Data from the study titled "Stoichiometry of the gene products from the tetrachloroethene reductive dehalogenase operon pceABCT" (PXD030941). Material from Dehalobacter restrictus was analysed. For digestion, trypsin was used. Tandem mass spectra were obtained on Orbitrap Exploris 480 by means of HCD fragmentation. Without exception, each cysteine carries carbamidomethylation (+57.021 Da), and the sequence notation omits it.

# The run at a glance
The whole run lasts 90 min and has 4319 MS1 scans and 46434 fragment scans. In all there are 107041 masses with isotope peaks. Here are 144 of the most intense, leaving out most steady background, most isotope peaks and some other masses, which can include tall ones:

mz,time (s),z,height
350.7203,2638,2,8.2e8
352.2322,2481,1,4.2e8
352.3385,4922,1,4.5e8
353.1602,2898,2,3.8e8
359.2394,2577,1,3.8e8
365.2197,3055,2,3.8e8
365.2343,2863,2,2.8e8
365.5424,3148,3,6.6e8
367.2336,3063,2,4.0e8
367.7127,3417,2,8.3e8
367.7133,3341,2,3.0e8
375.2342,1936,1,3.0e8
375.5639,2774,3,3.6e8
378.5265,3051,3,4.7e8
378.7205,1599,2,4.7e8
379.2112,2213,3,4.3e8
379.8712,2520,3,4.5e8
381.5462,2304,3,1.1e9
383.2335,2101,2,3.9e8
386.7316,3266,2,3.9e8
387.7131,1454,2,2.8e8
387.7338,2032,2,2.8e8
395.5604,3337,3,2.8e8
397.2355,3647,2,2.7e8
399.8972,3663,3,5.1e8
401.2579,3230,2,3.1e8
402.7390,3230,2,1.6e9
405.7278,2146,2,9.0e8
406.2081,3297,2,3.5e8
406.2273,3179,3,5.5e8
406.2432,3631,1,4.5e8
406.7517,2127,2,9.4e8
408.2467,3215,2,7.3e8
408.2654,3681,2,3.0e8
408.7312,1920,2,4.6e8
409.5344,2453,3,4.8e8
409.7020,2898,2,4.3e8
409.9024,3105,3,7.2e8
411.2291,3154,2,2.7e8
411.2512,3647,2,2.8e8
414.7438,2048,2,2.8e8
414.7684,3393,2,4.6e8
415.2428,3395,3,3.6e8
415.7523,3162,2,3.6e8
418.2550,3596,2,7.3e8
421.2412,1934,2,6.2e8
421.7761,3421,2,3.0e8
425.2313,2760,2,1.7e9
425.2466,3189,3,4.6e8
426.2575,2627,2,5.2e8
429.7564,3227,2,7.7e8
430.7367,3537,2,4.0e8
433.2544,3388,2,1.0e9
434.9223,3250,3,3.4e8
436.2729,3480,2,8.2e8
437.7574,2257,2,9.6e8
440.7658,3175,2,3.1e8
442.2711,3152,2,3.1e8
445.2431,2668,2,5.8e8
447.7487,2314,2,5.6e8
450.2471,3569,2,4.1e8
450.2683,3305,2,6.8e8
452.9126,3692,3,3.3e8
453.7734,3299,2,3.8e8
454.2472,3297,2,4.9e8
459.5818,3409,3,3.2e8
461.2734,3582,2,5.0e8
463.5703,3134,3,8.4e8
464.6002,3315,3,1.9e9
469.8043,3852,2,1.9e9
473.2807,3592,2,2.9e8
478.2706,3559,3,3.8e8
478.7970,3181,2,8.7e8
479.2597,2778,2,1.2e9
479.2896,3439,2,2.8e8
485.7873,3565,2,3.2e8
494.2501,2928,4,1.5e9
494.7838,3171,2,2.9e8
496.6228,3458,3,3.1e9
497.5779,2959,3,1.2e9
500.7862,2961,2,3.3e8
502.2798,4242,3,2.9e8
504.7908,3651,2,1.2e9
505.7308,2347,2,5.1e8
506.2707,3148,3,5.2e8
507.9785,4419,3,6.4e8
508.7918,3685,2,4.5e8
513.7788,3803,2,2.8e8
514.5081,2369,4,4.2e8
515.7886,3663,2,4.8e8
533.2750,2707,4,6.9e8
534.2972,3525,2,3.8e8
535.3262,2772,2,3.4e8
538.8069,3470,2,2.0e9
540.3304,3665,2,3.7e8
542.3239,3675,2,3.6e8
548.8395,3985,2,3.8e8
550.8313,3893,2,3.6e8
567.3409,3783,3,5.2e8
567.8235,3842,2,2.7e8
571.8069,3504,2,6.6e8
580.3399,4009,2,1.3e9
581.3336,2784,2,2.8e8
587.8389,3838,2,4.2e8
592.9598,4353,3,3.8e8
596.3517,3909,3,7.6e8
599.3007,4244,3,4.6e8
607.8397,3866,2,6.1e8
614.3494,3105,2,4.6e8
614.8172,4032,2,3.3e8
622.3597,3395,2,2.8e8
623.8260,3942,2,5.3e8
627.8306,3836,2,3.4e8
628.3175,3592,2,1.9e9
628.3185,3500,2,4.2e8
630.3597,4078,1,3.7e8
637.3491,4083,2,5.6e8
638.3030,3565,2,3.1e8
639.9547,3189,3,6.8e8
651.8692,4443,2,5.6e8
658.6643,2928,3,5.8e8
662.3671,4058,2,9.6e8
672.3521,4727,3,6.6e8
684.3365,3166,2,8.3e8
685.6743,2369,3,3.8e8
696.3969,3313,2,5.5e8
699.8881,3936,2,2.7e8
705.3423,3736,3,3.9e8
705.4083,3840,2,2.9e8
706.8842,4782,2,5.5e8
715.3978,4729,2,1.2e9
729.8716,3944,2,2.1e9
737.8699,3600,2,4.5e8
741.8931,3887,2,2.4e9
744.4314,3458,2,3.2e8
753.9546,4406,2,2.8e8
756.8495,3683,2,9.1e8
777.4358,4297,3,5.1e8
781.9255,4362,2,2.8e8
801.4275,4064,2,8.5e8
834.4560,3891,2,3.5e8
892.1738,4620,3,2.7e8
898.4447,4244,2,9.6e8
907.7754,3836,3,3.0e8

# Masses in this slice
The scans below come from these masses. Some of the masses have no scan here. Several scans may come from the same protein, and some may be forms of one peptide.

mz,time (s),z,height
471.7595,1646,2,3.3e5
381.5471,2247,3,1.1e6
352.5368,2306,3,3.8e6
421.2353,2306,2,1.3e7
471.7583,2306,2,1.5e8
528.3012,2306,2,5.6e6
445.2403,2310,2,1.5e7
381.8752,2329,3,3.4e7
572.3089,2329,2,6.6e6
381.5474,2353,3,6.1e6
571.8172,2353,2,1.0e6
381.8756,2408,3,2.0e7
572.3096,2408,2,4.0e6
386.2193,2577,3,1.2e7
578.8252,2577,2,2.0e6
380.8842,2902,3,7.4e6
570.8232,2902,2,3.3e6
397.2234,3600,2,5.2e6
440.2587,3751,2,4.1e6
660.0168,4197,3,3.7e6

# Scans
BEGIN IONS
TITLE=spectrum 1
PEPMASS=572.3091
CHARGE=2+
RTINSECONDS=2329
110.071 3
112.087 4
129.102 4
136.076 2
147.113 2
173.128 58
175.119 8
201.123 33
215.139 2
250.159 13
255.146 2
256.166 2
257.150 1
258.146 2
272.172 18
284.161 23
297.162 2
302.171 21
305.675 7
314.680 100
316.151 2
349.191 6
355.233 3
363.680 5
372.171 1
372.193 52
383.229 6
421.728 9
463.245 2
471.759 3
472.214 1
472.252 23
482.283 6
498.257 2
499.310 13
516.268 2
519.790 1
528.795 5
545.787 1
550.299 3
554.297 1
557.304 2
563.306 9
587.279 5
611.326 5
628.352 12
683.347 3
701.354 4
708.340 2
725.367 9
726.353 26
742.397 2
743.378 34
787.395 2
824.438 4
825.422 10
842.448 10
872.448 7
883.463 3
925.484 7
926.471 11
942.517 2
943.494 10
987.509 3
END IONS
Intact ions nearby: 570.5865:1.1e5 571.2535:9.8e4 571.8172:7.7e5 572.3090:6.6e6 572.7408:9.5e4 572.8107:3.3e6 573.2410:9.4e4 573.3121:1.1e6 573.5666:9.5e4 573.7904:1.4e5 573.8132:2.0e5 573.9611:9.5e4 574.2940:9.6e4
Proposed peptide: SLTVN[Deamidated]EARPR, firm
Protein: RNA-binding protein (GQ588_03120, A0A857DFX5)
Peak assignments: 112.087 immonium R-NH3, 173.128 a2+, 175.119 y1+, 201.123 b2+, 215.139 int(LT), 255.146 y2-NH3+, 272.172 y2+, 284.161 b3-H2O+, 302.171 b3+, 305.675 y5-H2O++, 314.680 y5++, 316.151 int(TVN[Deamidated]), 363.680 y6-NH3++, 372.193 y6++, 383.229 b4-H2O+, 421.728 y7++, 463.245 y8-H2O++, 472.214 int(N[Deamidated]EAR), 472.252 y8++, 482.283 y4-NH3+, 498.257 b5-H2O+, 499.310 y4+, 516.268 b5+, 519.790 y9-H2O++, 528.795 y9++, 563.306 parent-H2O++, 611.326 y5-NH3+, 628.352 y5+, 725.367 y6-H2O+, 726.353 y6-NH3+, 743.378 y6+, 824.438 y7-H2O+, 825.422 y7-NH3+, 842.448 y7+, 872.448 b8+, 925.484 y8-H2O+, 926.471 y8-NH3+, 943.494 y8+

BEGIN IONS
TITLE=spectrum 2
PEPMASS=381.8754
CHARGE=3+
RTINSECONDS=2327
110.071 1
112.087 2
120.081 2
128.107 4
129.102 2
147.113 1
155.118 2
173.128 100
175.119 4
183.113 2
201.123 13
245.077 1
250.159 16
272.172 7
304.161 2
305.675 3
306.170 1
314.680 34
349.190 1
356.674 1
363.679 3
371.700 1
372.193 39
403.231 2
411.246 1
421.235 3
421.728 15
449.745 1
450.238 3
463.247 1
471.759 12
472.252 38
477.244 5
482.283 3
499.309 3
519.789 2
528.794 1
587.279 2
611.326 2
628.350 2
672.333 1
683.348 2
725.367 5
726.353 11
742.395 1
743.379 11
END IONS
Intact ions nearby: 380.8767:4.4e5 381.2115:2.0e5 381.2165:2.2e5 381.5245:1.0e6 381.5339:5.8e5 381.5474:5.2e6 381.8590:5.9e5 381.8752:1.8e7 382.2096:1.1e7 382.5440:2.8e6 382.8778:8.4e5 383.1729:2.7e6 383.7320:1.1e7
Same neutral mass as scan 1, at another charge and at about the same time. The peaks in common include that scan's y4+, y5+, y5++, y6+, y6++, y7++, y8++ and y9++.
Proposed peptide: SLTVN[Deamidated]EARPR, firm
Protein: RNA-binding protein (GQ588_03120, A0A857DFX5)
Peak assignments: 112.087 immonium R-NH3, 173.128 a2+, 175.119 y1+, 183.113 b2-H2O+, 201.123 b2+, 245.077 int(N[Deamidated]E), 250.159 y4++, 272.172 y2+, 305.675 y5-H2O++, 306.170 y5-NH3++, 314.680 y5++, 363.679 y6-NH3++, 372.193 y6++, 411.246 y3-NH3+, 421.728 y7++, 463.247 y8-H2O++, 472.252 y8++, 482.283 y4-NH3+, 499.309 y4+, 519.789 y9-H2O++, 528.794 y9++, 611.326 y5-NH3+, 628.350 y5+, 725.367 y6-H2O+, 726.353 y6-NH3+, 743.379 y6+

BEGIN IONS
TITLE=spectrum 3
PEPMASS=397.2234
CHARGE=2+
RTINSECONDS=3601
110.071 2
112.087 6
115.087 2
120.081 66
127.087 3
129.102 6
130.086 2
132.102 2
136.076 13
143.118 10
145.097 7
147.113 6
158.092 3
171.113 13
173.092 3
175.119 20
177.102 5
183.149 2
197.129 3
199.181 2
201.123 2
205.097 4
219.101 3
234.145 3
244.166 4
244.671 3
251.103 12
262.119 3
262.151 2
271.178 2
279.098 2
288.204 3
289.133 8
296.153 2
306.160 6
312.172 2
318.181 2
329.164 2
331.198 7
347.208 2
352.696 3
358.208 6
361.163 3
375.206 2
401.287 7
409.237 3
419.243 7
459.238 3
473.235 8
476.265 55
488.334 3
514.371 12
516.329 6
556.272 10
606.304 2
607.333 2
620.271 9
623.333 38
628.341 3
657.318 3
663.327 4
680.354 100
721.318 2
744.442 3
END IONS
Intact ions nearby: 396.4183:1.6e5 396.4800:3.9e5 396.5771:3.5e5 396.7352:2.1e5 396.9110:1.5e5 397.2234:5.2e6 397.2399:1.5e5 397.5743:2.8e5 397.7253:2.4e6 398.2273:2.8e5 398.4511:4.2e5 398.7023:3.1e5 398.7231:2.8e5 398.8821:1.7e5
Proposed peptide: LGFGLMR, firm
Protein: 4Fe-4S dicluster domain-containing protein (GQ588_04075, A0A857DF23)
Peak assignments: 112.087 immonium R-NH3, 120.081 immonium F, 143.118 a2+, 158.092 y1-NH3+, 171.113 b2+, 175.119 y1+, 177.102 int(GF-CO), 205.097 int(GF), 262.119 int(GFG), 289.133 y2-NH3+, 306.160 y2+, 312.172 y5++, 318.181 b3+, 347.208 a4+, 375.206 b4+, 419.243 y3+, 459.238 y4-NH3+, 476.265 y4+, 606.304 y5-NH3+, 623.333 y5+, 663.327 y6-NH3+, 680.354 y6+

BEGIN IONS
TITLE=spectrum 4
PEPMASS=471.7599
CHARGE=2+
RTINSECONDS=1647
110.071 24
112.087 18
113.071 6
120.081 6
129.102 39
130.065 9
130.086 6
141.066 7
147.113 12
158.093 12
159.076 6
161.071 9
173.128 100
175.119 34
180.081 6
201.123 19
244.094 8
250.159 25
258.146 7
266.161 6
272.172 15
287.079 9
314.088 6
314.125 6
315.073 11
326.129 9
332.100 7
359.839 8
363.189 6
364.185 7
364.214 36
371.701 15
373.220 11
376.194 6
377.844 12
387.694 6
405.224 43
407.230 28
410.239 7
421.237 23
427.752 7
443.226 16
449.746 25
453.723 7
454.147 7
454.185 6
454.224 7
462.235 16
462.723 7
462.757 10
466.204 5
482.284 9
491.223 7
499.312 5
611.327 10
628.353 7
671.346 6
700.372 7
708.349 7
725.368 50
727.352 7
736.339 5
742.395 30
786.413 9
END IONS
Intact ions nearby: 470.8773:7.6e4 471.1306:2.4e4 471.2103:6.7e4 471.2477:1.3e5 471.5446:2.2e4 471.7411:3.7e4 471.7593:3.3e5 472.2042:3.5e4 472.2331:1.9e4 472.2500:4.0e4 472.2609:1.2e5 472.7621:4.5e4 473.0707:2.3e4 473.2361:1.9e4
Compared with scan 1, the neutral mass is about 201.10 Da lighter. Shared peaks include that scan's y1+, y2+, y4+ and y5+. Moved by the same mass, divided by the ion's charge: that scan's b8+ to 671.346 (b6+ here), y8+ to 742.395 (y6+ here), y8++ to 371.701 (y6++ here).
Proposed peptide: TVNEARPR, firm
Protein: RNA-binding protein (GQ588_03120, A0A857DFX5)
Peak assignments: 112.087 immonium R-NH3, 158.093 y1-NH3+, 173.128 a2+, 175.119 y1+, 201.123 b2+, 244.094 int(NE), 250.159 y4++, 272.172 y2+, 363.189 y6-NH3++, 371.701 y6++, 376.194 b7-NH3++, 421.237 y7++, 462.757 parent-H2O++, 482.284 y4-NH3+, 499.312 y4+, 611.327 y5-NH3+, 628.353 y5+, 671.346 b6+, 725.368 y6-NH3+, 742.395 y6+

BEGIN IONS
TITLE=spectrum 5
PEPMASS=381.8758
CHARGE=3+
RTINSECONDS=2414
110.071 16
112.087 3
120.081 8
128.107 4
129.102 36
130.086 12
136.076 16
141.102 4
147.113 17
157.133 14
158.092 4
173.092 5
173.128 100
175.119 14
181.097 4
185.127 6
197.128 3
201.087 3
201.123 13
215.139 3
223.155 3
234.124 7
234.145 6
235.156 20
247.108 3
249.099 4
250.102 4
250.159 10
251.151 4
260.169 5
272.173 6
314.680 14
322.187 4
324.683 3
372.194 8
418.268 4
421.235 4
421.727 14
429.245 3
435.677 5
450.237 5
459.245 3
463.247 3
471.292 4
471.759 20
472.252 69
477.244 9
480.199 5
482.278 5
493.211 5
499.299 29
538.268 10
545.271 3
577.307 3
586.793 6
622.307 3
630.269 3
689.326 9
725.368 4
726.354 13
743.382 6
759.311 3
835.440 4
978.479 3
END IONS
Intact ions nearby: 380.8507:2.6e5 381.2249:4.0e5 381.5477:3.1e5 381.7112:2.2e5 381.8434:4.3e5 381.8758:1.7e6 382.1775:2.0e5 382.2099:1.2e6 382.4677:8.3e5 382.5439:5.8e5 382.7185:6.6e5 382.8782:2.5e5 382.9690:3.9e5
Same precursor as scan 2. Shared peaks include scan 2's y1+, y2+, y4++, y5++, y6+, y6++, y7++ and y8++.
Proposed peptide: SLTVN[Deamidated]EARPR, firm
Protein: RNA-binding protein (GQ588_03120, A0A857DFX5)
Peak assignments: 112.087 immonium R-NH3, 158.092 y1-NH3+, 173.092 int(EA-CO), 173.128 a2+, 175.119 y1+, 197.128 int(LT-H2O), 201.087 int(EA), 201.123 b2+, 215.139 int(LT), 250.159 y4++, 272.173 y2+, 314.680 y5++, 372.194 y6++, 421.727 y7++, 463.247 y8-H2O++, 472.252 y8++, 725.368 y6-H2O+, 726.354 y6-NH3+, 743.382 y6+

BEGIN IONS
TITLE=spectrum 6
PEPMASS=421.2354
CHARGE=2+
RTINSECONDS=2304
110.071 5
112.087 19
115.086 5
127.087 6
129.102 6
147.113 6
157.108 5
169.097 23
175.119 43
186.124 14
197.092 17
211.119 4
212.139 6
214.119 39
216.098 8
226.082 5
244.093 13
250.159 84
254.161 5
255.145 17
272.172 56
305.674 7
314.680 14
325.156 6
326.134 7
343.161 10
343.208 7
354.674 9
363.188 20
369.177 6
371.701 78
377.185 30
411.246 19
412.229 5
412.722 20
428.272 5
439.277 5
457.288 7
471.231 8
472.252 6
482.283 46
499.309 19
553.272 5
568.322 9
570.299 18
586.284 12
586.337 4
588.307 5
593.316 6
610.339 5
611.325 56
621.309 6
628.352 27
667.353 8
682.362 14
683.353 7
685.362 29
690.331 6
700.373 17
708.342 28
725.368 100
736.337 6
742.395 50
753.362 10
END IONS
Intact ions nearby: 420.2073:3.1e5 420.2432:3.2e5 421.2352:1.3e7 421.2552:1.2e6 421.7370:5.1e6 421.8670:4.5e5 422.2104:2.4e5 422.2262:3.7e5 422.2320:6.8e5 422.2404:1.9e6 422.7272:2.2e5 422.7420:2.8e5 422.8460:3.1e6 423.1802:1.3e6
Relative to scan 4, the neutral mass is about 101.05 Da lighter. Shared peaks include that scan's y1+, y2+, y4+, y4++, y5+, y6+ and y6++. Shifted by that mass: that scan's b6+ to 570.299 (b5+ here).
Proposed peptide: VNEARPR, firm
Protein: RNA-binding protein (GQ588_03120, A0A857DFX5)
Peak assignments: 112.087 immonium R-NH3, 157.108 y1-H2O+, 175.119 y1+, 186.124 a2+, 197.092 b2-NH3+, 214.119 b2+, 216.098 int(NE-CO), 226.082 int(NE-H2O), 244.093 int(NE), 250.159 y4++, 254.161 y2-H2O+, 255.145 y2-NH3+, 272.172 y2+, 305.674 y5-H2O++, 314.680 y5++, 326.134 b3-NH3+, 343.161 b3+, 363.188 y6-NH3++, 371.701 y6++, 411.246 y3-NH3+, 412.229 parent-H2O++, 412.722 parent-NH3++, 428.272 y3+, 471.231 int(NEAR), 482.283 y4-NH3+, 499.309 y4+, 553.272 b5-NH3+, 570.299 b5+, 610.339 y5-H2O+, 611.325 y5-NH3+, 628.352 y5+, 667.353 b6+, 725.368 y6-NH3+, 742.395 y6+

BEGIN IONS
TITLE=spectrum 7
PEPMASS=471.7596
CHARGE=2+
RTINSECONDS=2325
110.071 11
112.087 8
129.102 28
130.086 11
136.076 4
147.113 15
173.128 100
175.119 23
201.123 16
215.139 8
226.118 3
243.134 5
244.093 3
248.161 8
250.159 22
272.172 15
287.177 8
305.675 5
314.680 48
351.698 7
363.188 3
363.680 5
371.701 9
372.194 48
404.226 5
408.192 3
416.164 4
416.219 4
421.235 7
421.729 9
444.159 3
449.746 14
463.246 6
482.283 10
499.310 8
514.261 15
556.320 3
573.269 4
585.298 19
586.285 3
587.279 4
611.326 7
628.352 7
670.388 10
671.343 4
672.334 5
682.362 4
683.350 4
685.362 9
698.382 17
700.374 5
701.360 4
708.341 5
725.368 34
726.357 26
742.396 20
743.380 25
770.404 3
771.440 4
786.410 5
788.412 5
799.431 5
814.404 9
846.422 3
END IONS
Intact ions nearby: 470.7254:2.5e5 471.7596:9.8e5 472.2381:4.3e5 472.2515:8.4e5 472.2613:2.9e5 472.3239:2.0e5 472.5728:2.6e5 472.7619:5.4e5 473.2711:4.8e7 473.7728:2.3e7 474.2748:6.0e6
The same precursor as scan 4, but 11 min later. The peaks in common include that scan's y1+, y2+, y4+, y4++, y5+, y6+, y6++ and y7++.
Proposed peptide: TVNEARPR, firm
Protein: RNA-binding protein (GQ588_03120, A0A857DFX5)
Peak assignments: 112.087 immonium R-NH3, 173.128 a2+, 175.119 y1+, 201.123 b2+, 244.093 int(NE), 250.159 y4++, 272.172 y2+, 305.675 y5-H2O++, 314.680 y5++, 363.188 y6-NH3++, 371.701 y6++, 421.235 y7++, 463.246 parent-NH3++, 482.283 y4-NH3+, 499.310 y4+, 611.326 y5-NH3+, 628.352 y5+, 671.343 b6+, 725.368 y6-NH3+, 742.396 y6+

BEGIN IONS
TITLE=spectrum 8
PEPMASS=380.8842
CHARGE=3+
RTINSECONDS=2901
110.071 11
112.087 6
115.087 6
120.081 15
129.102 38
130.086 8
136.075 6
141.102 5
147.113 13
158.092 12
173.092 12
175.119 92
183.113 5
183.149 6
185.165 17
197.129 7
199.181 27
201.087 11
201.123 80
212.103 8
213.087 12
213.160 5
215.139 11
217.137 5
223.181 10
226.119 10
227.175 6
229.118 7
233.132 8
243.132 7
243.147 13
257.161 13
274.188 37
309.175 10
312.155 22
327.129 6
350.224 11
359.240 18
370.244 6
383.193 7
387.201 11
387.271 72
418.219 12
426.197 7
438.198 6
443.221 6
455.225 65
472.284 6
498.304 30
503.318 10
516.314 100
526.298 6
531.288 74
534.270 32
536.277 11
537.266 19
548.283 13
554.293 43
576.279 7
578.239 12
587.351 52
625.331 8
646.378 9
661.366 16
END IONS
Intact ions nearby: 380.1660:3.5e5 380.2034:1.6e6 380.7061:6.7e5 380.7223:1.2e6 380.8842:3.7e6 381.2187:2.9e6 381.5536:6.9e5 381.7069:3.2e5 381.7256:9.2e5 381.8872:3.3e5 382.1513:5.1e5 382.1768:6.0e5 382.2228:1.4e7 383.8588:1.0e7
Proposed peptide: KNPDVAELVR, firm
Peak assignments: 112.087 immonium R-NH3, 158.092 y1-NH3+, 173.092 int(AE-CO), 175.119 y1+, 185.165 int(LV-CO), 201.087 int(AE), 212.103 int(NP), 213.087 int(PD), 213.160 int(LV), 215.139 int(EL-CO), 226.119 b2-NH3+, 243.132 int(EL), 243.147 b2+, 257.161 y2-NH3+, 274.188 y2+, 312.155 int(PDV), 327.129 int(NPD), 370.244 y3-NH3+, 383.193 int(PDVA), 387.271 y3+, 426.197 int(NPDV), 438.198 b4-NH3+, 455.225 b4+, 498.304 y4-H2O+, 516.314 y4+, 526.298 a5+, 536.277 b5-H2O+, 537.266 b5-NH3+, 554.293 b5+, 587.351 y5+, 625.331 b6+

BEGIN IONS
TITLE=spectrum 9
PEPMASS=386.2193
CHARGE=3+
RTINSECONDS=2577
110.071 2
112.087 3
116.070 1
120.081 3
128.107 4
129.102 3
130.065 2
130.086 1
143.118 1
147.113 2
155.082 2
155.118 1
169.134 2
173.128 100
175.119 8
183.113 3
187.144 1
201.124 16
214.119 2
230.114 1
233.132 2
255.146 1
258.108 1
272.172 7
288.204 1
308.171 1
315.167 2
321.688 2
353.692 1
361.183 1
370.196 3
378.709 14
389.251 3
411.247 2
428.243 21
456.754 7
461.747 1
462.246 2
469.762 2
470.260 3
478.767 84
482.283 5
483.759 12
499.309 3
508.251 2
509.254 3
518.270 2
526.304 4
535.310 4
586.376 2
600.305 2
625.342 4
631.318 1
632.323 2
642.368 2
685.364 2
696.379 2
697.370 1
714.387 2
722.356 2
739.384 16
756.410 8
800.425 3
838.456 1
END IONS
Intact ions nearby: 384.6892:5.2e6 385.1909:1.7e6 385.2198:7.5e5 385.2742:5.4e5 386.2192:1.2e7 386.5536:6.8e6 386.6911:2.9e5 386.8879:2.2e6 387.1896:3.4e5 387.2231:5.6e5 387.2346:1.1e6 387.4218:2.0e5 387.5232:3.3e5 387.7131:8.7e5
Relative to scan 5, the neutral mass is about 13.03 Da heavier. Recurring here: scan 5's b2+, y1+ and y2+. Moved by the same mass, divided by the ion's charge: that scan's y6+ to 756.410, y6++ to 378.709, y7++ to 428.243, y8++ to 478.767.
Proposed peptide: SLTVNE[Methyl]ARPR, good
Protein: RNA-binding protein (GQ588_03120, A0A857DFX5)
Peak assignments: 112.087 immonium R-NH3, 173.128 a2+, 175.119 y1+, 183.113 b2-H2O+, 201.124 b2+, 214.119 int(VN), 230.114 int(NE[Methyl]-CO), 255.146 y2-NH3+, 258.108 int(NE[Methyl]), 272.172 y2+, 315.167 int(TVN), 321.688 y5++, 370.196 y6-NH3++, 378.709 y6++, 411.247 y3-NH3+, 428.243 y7++, 469.762 y8-H2O++, 470.260 y8-H2O++ 13C, 478.767 y8++, 482.283 y4-NH3+, 499.309 y4+, 526.304 y9-H2O++, 535.310 y9++, 625.342 y5-NH3+, 642.368 y5+, 739.384 y6-NH3+, 756.410 y6+, 838.456 y7-NH3+

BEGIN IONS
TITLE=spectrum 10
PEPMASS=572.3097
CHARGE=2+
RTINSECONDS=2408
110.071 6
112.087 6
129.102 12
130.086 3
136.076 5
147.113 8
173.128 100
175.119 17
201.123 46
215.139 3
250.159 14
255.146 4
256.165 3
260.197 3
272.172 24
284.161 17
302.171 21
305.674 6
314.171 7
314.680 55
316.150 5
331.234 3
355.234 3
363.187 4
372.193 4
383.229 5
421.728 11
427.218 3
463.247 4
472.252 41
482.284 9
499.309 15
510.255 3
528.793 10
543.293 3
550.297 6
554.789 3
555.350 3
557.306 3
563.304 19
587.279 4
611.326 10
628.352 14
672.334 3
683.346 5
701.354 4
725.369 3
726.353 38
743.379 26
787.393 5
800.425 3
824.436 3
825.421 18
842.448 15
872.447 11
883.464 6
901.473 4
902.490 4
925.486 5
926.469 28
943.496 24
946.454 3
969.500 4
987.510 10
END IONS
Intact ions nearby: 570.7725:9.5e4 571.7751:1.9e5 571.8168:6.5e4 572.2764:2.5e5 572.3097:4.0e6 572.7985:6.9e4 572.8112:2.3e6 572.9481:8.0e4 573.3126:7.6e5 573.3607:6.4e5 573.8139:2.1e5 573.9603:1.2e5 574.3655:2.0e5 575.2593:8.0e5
The same neutral mass as scan 2, in a different charge state. Recurring here: scan 2's y4+, y5+, y5++, y6+, y6++, y7++, y8++ and y9++.
Proposed peptide: SLTVN[Deamidated]EARPR, firm
Protein: RNA-binding protein (GQ588_03120, A0A857DFX5)
Peak assignments: 112.087 immonium R-NH3, 173.128 a2+, 175.119 y1+, 201.123 b2+, 215.139 int(LT), 255.146 y2-NH3+, 272.172 y2+, 284.161 b3-H2O+, 302.171 b3+, 305.674 y5-H2O++, 314.680 y5++, 316.150 int(TVN[Deamidated]), 363.187 y6-H2O++, 372.193 y6++, 383.229 b4-H2O+, 421.728 y7++, 463.247 y8-H2O++, 472.252 y8++, 482.284 y4-NH3+, 499.309 y4+, 528.793 y9++, 563.304 parent-H2O++, 611.326 y5-NH3+, 628.352 y5+, 725.369 y6-H2O+, 726.353 y6-NH3+, 743.379 y6+, 824.436 y7-H2O+, 825.421 y7-NH3+, 842.448 y7+, 872.447 b8+, 925.486 y8-H2O+, 926.469 y8-NH3+, 943.496 y8+, 969.500 b9+

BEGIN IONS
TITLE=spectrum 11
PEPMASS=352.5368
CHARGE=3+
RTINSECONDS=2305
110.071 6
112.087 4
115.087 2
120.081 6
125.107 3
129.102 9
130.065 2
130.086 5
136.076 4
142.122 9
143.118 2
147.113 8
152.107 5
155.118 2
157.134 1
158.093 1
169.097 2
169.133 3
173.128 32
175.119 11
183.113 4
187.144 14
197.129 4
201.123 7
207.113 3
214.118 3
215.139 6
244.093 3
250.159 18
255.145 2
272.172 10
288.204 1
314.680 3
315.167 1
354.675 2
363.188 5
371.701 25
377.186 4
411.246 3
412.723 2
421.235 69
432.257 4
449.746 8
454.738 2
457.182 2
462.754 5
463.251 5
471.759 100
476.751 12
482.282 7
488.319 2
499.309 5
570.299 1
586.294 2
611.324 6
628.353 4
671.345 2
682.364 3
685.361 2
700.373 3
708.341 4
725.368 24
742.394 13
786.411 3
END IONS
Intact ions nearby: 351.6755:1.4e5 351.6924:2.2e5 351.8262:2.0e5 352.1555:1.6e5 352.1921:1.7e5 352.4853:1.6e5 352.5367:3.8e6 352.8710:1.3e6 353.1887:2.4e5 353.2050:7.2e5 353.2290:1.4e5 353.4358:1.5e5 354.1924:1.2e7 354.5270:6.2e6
Against scan 4, this peptide measures about 113.08 Da heavier. Shared peaks include scan 4's y1+, y2+, y4+, y4++, y5+, y6+, y6++ and y7++.
Proposed peptide: LTVNEARPR, firm
Protein: RNA-binding protein (GQ588_03120, A0A857DFX5)
Peak assignments: 112.087 immonium R-NH3, 158.093 y1-NH3+, 173.128 int(TV-CO), 175.119 y1+, 183.113 int(TV-H2O), 187.144 a2+, 197.129 b2-H2O+, 201.123 int(TV), 214.118 int(VN), 215.139 b2+, 244.093 int(NE), 250.159 y4++, 255.145 y2-NH3+, 272.172 y2+, 314.680 y5++, 315.167 int(TVN), 363.188 y6-NH3++, 371.701 y6++, 411.246 y3-NH3+, 412.723 y7-NH3++, 421.235 y7++, 462.754 y8-H2O++, 463.251 y8-NH3++, 471.759 y8++, 482.282 y4-NH3+, 499.309 y4+, 611.324 y5-NH3+, 628.353 y5+, 725.368 y6-NH3+, 742.394 y6+

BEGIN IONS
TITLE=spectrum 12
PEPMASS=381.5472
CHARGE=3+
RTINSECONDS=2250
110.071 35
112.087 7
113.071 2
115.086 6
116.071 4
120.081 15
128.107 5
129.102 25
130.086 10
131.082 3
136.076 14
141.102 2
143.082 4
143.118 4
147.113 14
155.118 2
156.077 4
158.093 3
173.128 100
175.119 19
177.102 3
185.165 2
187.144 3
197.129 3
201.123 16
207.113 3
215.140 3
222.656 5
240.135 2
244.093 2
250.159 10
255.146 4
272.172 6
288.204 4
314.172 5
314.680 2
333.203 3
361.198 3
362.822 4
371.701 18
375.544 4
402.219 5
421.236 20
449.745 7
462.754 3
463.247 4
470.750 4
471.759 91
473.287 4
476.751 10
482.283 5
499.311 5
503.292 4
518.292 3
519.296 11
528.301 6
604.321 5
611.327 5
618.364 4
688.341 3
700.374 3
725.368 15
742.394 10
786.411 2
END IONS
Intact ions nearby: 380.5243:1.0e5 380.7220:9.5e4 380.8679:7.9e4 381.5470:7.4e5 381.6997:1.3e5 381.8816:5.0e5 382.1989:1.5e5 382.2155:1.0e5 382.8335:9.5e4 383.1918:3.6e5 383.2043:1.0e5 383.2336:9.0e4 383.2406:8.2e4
Relative to scan 1, the neutral mass is about 0.98 Da lighter. Recurring here: scan 1's b2+, y1+, y2+, y4+ and y5++. Moved by the same mass, divided by the ion's charge: that scan's y6+ to 742.394, y6++ to 371.701, y7++ to 421.236, y8++ to 471.759, y9++ to 528.301.
Proposed peptide: SLTVNEARPR, firm
Protein: RNA-binding protein (GQ588_03120, A0A857DFX5)
Peak assignments: 112.087 immonium R-NH3, 158.093 y1-NH3+, 173.128 a2+, 175.119 y1+, 187.144 int(LT-CO), 197.129 int(LT-H2O), 201.123 b2+, 215.140 int(LT), 244.093 int(NE), 250.159 y4++, 255.146 y2-NH3+, 272.172 y2+, 314.680 y5++, 371.701 y6++, 375.544 parent-H2O+++, 421.236 y7++, 462.754 y8-H2O++, 463.247 y8-NH3++, 471.759 y8++, 482.283 y4-NH3+, 499.311 y4+, 519.296 y9-H2O++, 528.301 y9++, 611.327 y5-NH3+, 725.368 y6-NH3+, 742.394 y6+

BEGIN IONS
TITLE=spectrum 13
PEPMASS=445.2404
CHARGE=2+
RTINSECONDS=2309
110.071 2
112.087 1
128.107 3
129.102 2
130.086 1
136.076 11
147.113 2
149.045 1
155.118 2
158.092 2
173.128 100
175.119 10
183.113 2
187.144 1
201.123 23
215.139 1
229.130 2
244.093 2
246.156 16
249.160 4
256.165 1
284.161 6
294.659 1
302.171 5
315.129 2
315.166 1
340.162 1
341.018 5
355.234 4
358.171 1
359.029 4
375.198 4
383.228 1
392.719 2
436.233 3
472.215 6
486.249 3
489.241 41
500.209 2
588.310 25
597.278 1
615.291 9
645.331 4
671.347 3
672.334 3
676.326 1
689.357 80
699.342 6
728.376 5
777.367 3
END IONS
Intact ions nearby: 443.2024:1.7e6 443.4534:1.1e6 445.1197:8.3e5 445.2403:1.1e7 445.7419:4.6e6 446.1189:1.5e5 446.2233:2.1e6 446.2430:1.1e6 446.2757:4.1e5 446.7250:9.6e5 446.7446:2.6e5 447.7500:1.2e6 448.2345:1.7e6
Relative to scan 12, the neutral mass is about 253.15 Da lighter. Recurring here: that scan's b2+ and y1+. Shifted by that mass, divided by the ion's charge: that scan's y4+ to 246.156 (y2+ here), y6+ to 489.241 (y4+ here), y7++ to 294.659 (y5++ here).
Proposed peptide: SLTVNEAR, firm
Protein: RNA-binding protein (GQ588_03120, A0A857DFX5)
Peak assignments: 112.087 immonium R-NH3, 158.092 y1-NH3+, 173.128 a2+, 175.119 y1+, 183.113 b2-H2O+, 187.144 int(LT-CO), 201.123 b2+, 215.139 int(LT), 229.130 y2-NH3+, 244.093 int(NE), 246.156 y2+, 284.161 b3-H2O+, 294.659 y5++, 302.171 b3+, 315.129 int(NEA), 315.166 int(TVN), 358.171 y3-NH3+, 375.198 y3+, 383.228 b4-H2O+, 392.719 y7-H2O++, 436.233 parent-H2O++, 472.215 y4-NH3+, 489.241 y4+, 588.310 y5+, 671.347 y6-H2O+, 672.334 y6-NH3+, 689.357 y6+

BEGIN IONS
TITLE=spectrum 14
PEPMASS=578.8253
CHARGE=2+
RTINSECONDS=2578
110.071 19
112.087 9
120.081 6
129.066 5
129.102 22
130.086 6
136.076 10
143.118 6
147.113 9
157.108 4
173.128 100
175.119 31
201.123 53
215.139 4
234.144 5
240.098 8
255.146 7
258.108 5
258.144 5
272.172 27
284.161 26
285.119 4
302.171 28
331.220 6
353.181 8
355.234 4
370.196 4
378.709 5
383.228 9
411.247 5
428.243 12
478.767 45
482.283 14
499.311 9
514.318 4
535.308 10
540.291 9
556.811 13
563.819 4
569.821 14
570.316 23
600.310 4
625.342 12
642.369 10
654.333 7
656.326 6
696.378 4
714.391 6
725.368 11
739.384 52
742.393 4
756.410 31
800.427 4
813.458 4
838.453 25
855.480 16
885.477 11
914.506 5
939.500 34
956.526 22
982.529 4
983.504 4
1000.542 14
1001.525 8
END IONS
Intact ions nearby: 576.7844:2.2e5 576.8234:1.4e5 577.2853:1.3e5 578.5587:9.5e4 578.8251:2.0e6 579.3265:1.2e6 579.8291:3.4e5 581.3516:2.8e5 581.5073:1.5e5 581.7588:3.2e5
The same neutral mass as scan 9, at another charge and at about the same time. Recurring here: scan 9's y2+, y4+, y5+, y6+, y6++, y7++, y8++ and y9++.
Proposed peptide: SLTVNE[Methyl]ARPR, good
Protein: RNA-binding protein (GQ588_03120, A0A857DFX5)
Peak assignments: 112.087 immonium R-NH3, 157.108 y1-H2O+, 173.128 a2+, 175.119 y1+, 201.123 b2+, 215.139 int(LT), 240.098 int(NE[Methyl]-H2O), 255.146 y2-NH3+, 258.108 int(NE[Methyl]), 272.172 y2+, 284.161 b3-H2O+, 302.171 b3+, 370.196 y6-NH3++, 378.709 y6++, 383.228 b4-H2O+, 411.247 y3-NH3+, 428.243 y7++, 478.767 y8++, 482.283 y4-NH3+, 499.311 y4+, 535.308 y9++, 569.821 parent-H2O++, 570.316 parent-NH3++, 625.342 y5-NH3+, 642.369 y5+, 739.384 y6-NH3+, 756.410 y6+, 838.453 y7-NH3+, 855.480 y7+, 885.477 b8+, 939.500 y8-NH3+, 956.526 y8+, 982.529 b9+

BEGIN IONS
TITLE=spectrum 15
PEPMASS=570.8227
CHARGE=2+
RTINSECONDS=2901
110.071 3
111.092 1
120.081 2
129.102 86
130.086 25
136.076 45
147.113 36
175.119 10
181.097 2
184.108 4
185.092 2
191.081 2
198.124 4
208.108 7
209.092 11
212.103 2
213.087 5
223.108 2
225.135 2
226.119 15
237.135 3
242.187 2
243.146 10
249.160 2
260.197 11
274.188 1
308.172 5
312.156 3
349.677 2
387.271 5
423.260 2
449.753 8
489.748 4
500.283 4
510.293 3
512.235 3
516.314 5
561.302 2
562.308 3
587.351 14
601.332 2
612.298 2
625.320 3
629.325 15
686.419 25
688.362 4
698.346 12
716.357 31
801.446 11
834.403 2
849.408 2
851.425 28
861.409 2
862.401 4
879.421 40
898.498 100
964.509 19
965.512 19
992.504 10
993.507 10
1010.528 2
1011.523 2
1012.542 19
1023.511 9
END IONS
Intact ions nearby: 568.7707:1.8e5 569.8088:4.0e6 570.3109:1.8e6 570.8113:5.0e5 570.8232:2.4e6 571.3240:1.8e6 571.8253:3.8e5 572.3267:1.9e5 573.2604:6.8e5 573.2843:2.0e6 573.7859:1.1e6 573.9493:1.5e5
The same neutral mass as scan 8, at another charge and at about the same time. Recurring here: scan 8's b2+, y1+, y2+, y3+, y4+ and y5+.
Proposed peptide: KNPDVAELVR, firm
Peak assignments: 175.119 y1+, 225.135 b2-H2O+, 226.119 b2-NH3+, 243.146 b2+, 274.188 y2+, 312.156 int(PDV), 387.271 y3+, 449.753 y8++, 512.235 int(PDVAE), 516.314 y4+, 562.308 parent-NH3++, 587.351 y5+, 625.320 int(PDVAEL), 686.419 y6+, 801.446 y7+, 898.498 y8+, 1012.542 y9+
Probable second peptide in the scan: RETLESYIK (2+, m/z 569.81): 147.113 y1+, 260.197 y2+, 423.260 y3+, 500.283 b4+, 510.293 y4+, 629.325 b5+, 716.357 b6+, 879.421 b7+, 992.504 b8+

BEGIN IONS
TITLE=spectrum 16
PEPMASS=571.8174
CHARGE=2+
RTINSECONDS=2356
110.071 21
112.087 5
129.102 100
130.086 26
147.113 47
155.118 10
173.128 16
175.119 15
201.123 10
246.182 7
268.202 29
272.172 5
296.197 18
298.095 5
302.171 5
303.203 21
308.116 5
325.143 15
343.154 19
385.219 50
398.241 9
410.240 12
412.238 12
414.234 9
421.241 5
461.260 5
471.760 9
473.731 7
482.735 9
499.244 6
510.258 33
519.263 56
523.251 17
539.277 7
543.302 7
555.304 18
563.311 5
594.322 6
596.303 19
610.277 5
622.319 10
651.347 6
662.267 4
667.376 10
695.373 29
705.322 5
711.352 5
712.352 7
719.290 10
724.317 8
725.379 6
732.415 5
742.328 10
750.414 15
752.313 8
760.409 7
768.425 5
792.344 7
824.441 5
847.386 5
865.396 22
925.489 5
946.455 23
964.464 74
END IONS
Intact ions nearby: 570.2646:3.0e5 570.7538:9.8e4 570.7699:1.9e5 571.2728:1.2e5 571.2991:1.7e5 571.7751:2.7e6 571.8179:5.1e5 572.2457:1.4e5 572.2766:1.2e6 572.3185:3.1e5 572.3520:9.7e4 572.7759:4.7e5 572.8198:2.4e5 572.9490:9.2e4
Same neutral mass as scan 12, at another charge, but 2 min later. Recurring here: that scan's b2+, y1+, y2+ and y8++.
Proposed peptide: SLTVNEARPR, good
Protein: RNA-binding protein (GQ588_03120, A0A857DFX5)
Peak assignments: 112.087 immonium R-NH3, 173.128 a2+, 175.119 y1+, 201.123 b2+, 272.172 y2+, 302.171 b3+, 471.760 y8++, 824.441 y7-NH3+, 925.489 y8-NH3+

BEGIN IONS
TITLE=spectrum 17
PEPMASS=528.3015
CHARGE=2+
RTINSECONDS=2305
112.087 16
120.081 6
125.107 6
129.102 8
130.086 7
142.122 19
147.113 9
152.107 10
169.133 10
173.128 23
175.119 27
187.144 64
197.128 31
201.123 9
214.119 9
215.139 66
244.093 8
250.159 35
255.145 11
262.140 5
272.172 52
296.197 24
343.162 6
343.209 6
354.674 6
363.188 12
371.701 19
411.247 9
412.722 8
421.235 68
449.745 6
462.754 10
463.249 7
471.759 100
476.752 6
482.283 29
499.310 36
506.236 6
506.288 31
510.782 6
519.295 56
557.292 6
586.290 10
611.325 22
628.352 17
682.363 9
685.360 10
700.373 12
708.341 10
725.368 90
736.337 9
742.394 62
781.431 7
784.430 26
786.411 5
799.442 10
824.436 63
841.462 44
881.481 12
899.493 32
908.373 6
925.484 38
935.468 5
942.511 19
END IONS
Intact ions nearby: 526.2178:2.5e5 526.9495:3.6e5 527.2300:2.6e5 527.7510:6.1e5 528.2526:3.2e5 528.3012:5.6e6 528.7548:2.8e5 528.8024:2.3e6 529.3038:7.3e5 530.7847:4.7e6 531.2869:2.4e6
The same neutral mass as scan 11, in a different charge state and at about the same time. Recurring here: that scan's y2+, y4+, y4++, y5+, y6+, y6++, y7++ and y8++.
Proposed peptide: LTVNEARPR, firm
Protein: RNA-binding protein (GQ588_03120, A0A857DFX5)
Peak assignments: 112.087 immonium R-NH3, 173.128 int(TV-CO), 175.119 y1+, 187.144 a2+, 197.128 b2-H2O+, 201.123 int(TV), 214.119 int(VN), 215.139 b2+, 244.093 int(NE), 250.159 y4++, 255.145 y2-NH3+, 272.172 y2+, 296.197 b3-H2O+, 343.162 int(VNE), 363.188 y6-NH3++, 371.701 y6++, 411.247 y3-NH3+, 412.722 y7-NH3++, 421.235 y7++, 462.754 y8-H2O++, 463.249 y8-NH3++, 471.759 y8++, 482.283 y4-NH3+, 499.310 y4+, 519.295 parent-H2O++, 557.292 b5+, 611.325 y5-NH3+, 628.352 y5+, 725.368 y6-NH3+, 742.394 y6+, 784.430 b7+, 824.436 y7-NH3+, 841.462 y7+, 881.481 b8+, 925.484 y8-NH3+, 942.511 y8+

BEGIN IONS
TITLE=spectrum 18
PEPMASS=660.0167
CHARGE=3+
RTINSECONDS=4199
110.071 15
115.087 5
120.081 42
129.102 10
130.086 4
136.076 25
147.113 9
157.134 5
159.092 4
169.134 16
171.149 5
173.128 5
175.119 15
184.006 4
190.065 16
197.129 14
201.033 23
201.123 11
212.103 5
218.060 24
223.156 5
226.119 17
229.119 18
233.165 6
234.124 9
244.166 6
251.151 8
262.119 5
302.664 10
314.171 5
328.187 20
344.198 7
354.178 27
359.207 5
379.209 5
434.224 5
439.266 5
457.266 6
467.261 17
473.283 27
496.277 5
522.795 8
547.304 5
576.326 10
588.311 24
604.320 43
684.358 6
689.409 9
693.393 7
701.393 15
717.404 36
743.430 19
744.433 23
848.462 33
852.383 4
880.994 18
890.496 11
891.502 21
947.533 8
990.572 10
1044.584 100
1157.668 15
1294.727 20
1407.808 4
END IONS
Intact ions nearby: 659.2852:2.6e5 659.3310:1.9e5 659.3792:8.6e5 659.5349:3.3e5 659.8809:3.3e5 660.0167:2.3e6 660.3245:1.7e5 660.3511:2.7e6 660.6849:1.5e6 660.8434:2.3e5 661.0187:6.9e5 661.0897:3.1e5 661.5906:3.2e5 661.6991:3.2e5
Proposed peptide: GCPQQIHIPVFLDALNR, firm
Protein: 4Fe-4S dicluster domain-containing protein (GQ588_04075, A0A857DF23)
Peak assignments: 110.071 immonium H, 120.081 immonium F, 169.134 int(PV-CO), 175.119 y1+, 190.065 a2+, 197.129 int(PV), 218.060 b2+, 223.156 int(IH-CO), 226.119 int(PQ), 251.151 int(IH), 344.198 int(PVF), 354.178 int(PQQ), 379.209 int(QIH), 467.261 int(PQQI), 473.283 y4+, 522.795 y9++, 588.311 y5+, 604.320 int(PQQIH), 701.393 y6+, 717.404 int(PQQIHI), 848.462 y7+, 880.994 y15++, 947.533 y8+, 1044.584 y9+, 1157.668 y10+, 1294.727 y11+, 1407.808 y12+
Probable second peptide in the scan: IDVVFPVIADTK (2+, m/z 658.88): 147.113 y1+, 229.119 b2+, 328.187 b3+, 434.224 y4+, 547.304 y5+, 743.430 y7+, 890.496 y8+

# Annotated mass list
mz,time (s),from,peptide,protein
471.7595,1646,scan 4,TVNEARPR,RNA-binding protein (A0A857DFX5)
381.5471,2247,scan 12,SLTVNEARPR,RNA-binding protein (A0A857DFX5)
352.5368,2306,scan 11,LTVNEARPR,RNA-binding protein (A0A857DFX5)
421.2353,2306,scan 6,VNEARPR,RNA-binding protein (A0A857DFX5)
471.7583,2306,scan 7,TVNEARPR,RNA-binding protein (A0A857DFX5)
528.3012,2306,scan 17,LTVNEARPR,RNA-binding protein (A0A857DFX5)
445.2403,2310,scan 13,SLTVNEAR,RNA-binding protein (A0A857DFX5)
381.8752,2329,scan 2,SLTVN[Deamidated]EARPR,RNA-binding protein (A0A857DFX5)
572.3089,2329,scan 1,SLTVN[Deamidated]EARPR,RNA-binding protein (A0A857DFX5)
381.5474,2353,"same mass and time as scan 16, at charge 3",SLTVNEARPR,RNA-binding protein (A0A857DFX5)
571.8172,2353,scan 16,SLTVNEARPR,RNA-binding protein (A0A857DFX5)
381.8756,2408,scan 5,SLTVN[Deamidated]EARPR,RNA-binding protein (A0A857DFX5)
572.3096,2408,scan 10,SLTVN[Deamidated]EARPR,RNA-binding protein (A0A857DFX5)
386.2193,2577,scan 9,SLTVNE[Methyl]ARPR,RNA-binding protein (A0A857DFX5)
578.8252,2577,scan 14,SLTVNE[Methyl]ARPR,RNA-binding protein (A0A857DFX5)
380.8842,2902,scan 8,KNPDVAELVR,-
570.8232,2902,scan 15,KNPDVAELVR,-
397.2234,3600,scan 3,LGFGLMR,4Fe-4S dicluster domain-containing protein (A0A857DF23)
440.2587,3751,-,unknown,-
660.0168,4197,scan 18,GCPQQIHIPVFLDALNR,4Fe-4S dicluster domain-containing protein (A0A857DF23)

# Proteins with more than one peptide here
- Scans 1, 2, 4, 5, 6, 7, 9, 10, 11, 12, 13, 14, 16 and 17: 5 peptides of RNA-binding protein (GQ588_03120, A0A857DFX5). These scans cover residues 72-81 of its 84 residues.
- Scans 3 and 18: 2 peptides of 4Fe-4S dicluster domain-containing protein (GQ588_04075, A0A857DF23). These scans cover residues 11-17 and 300-316 of its 372 residues.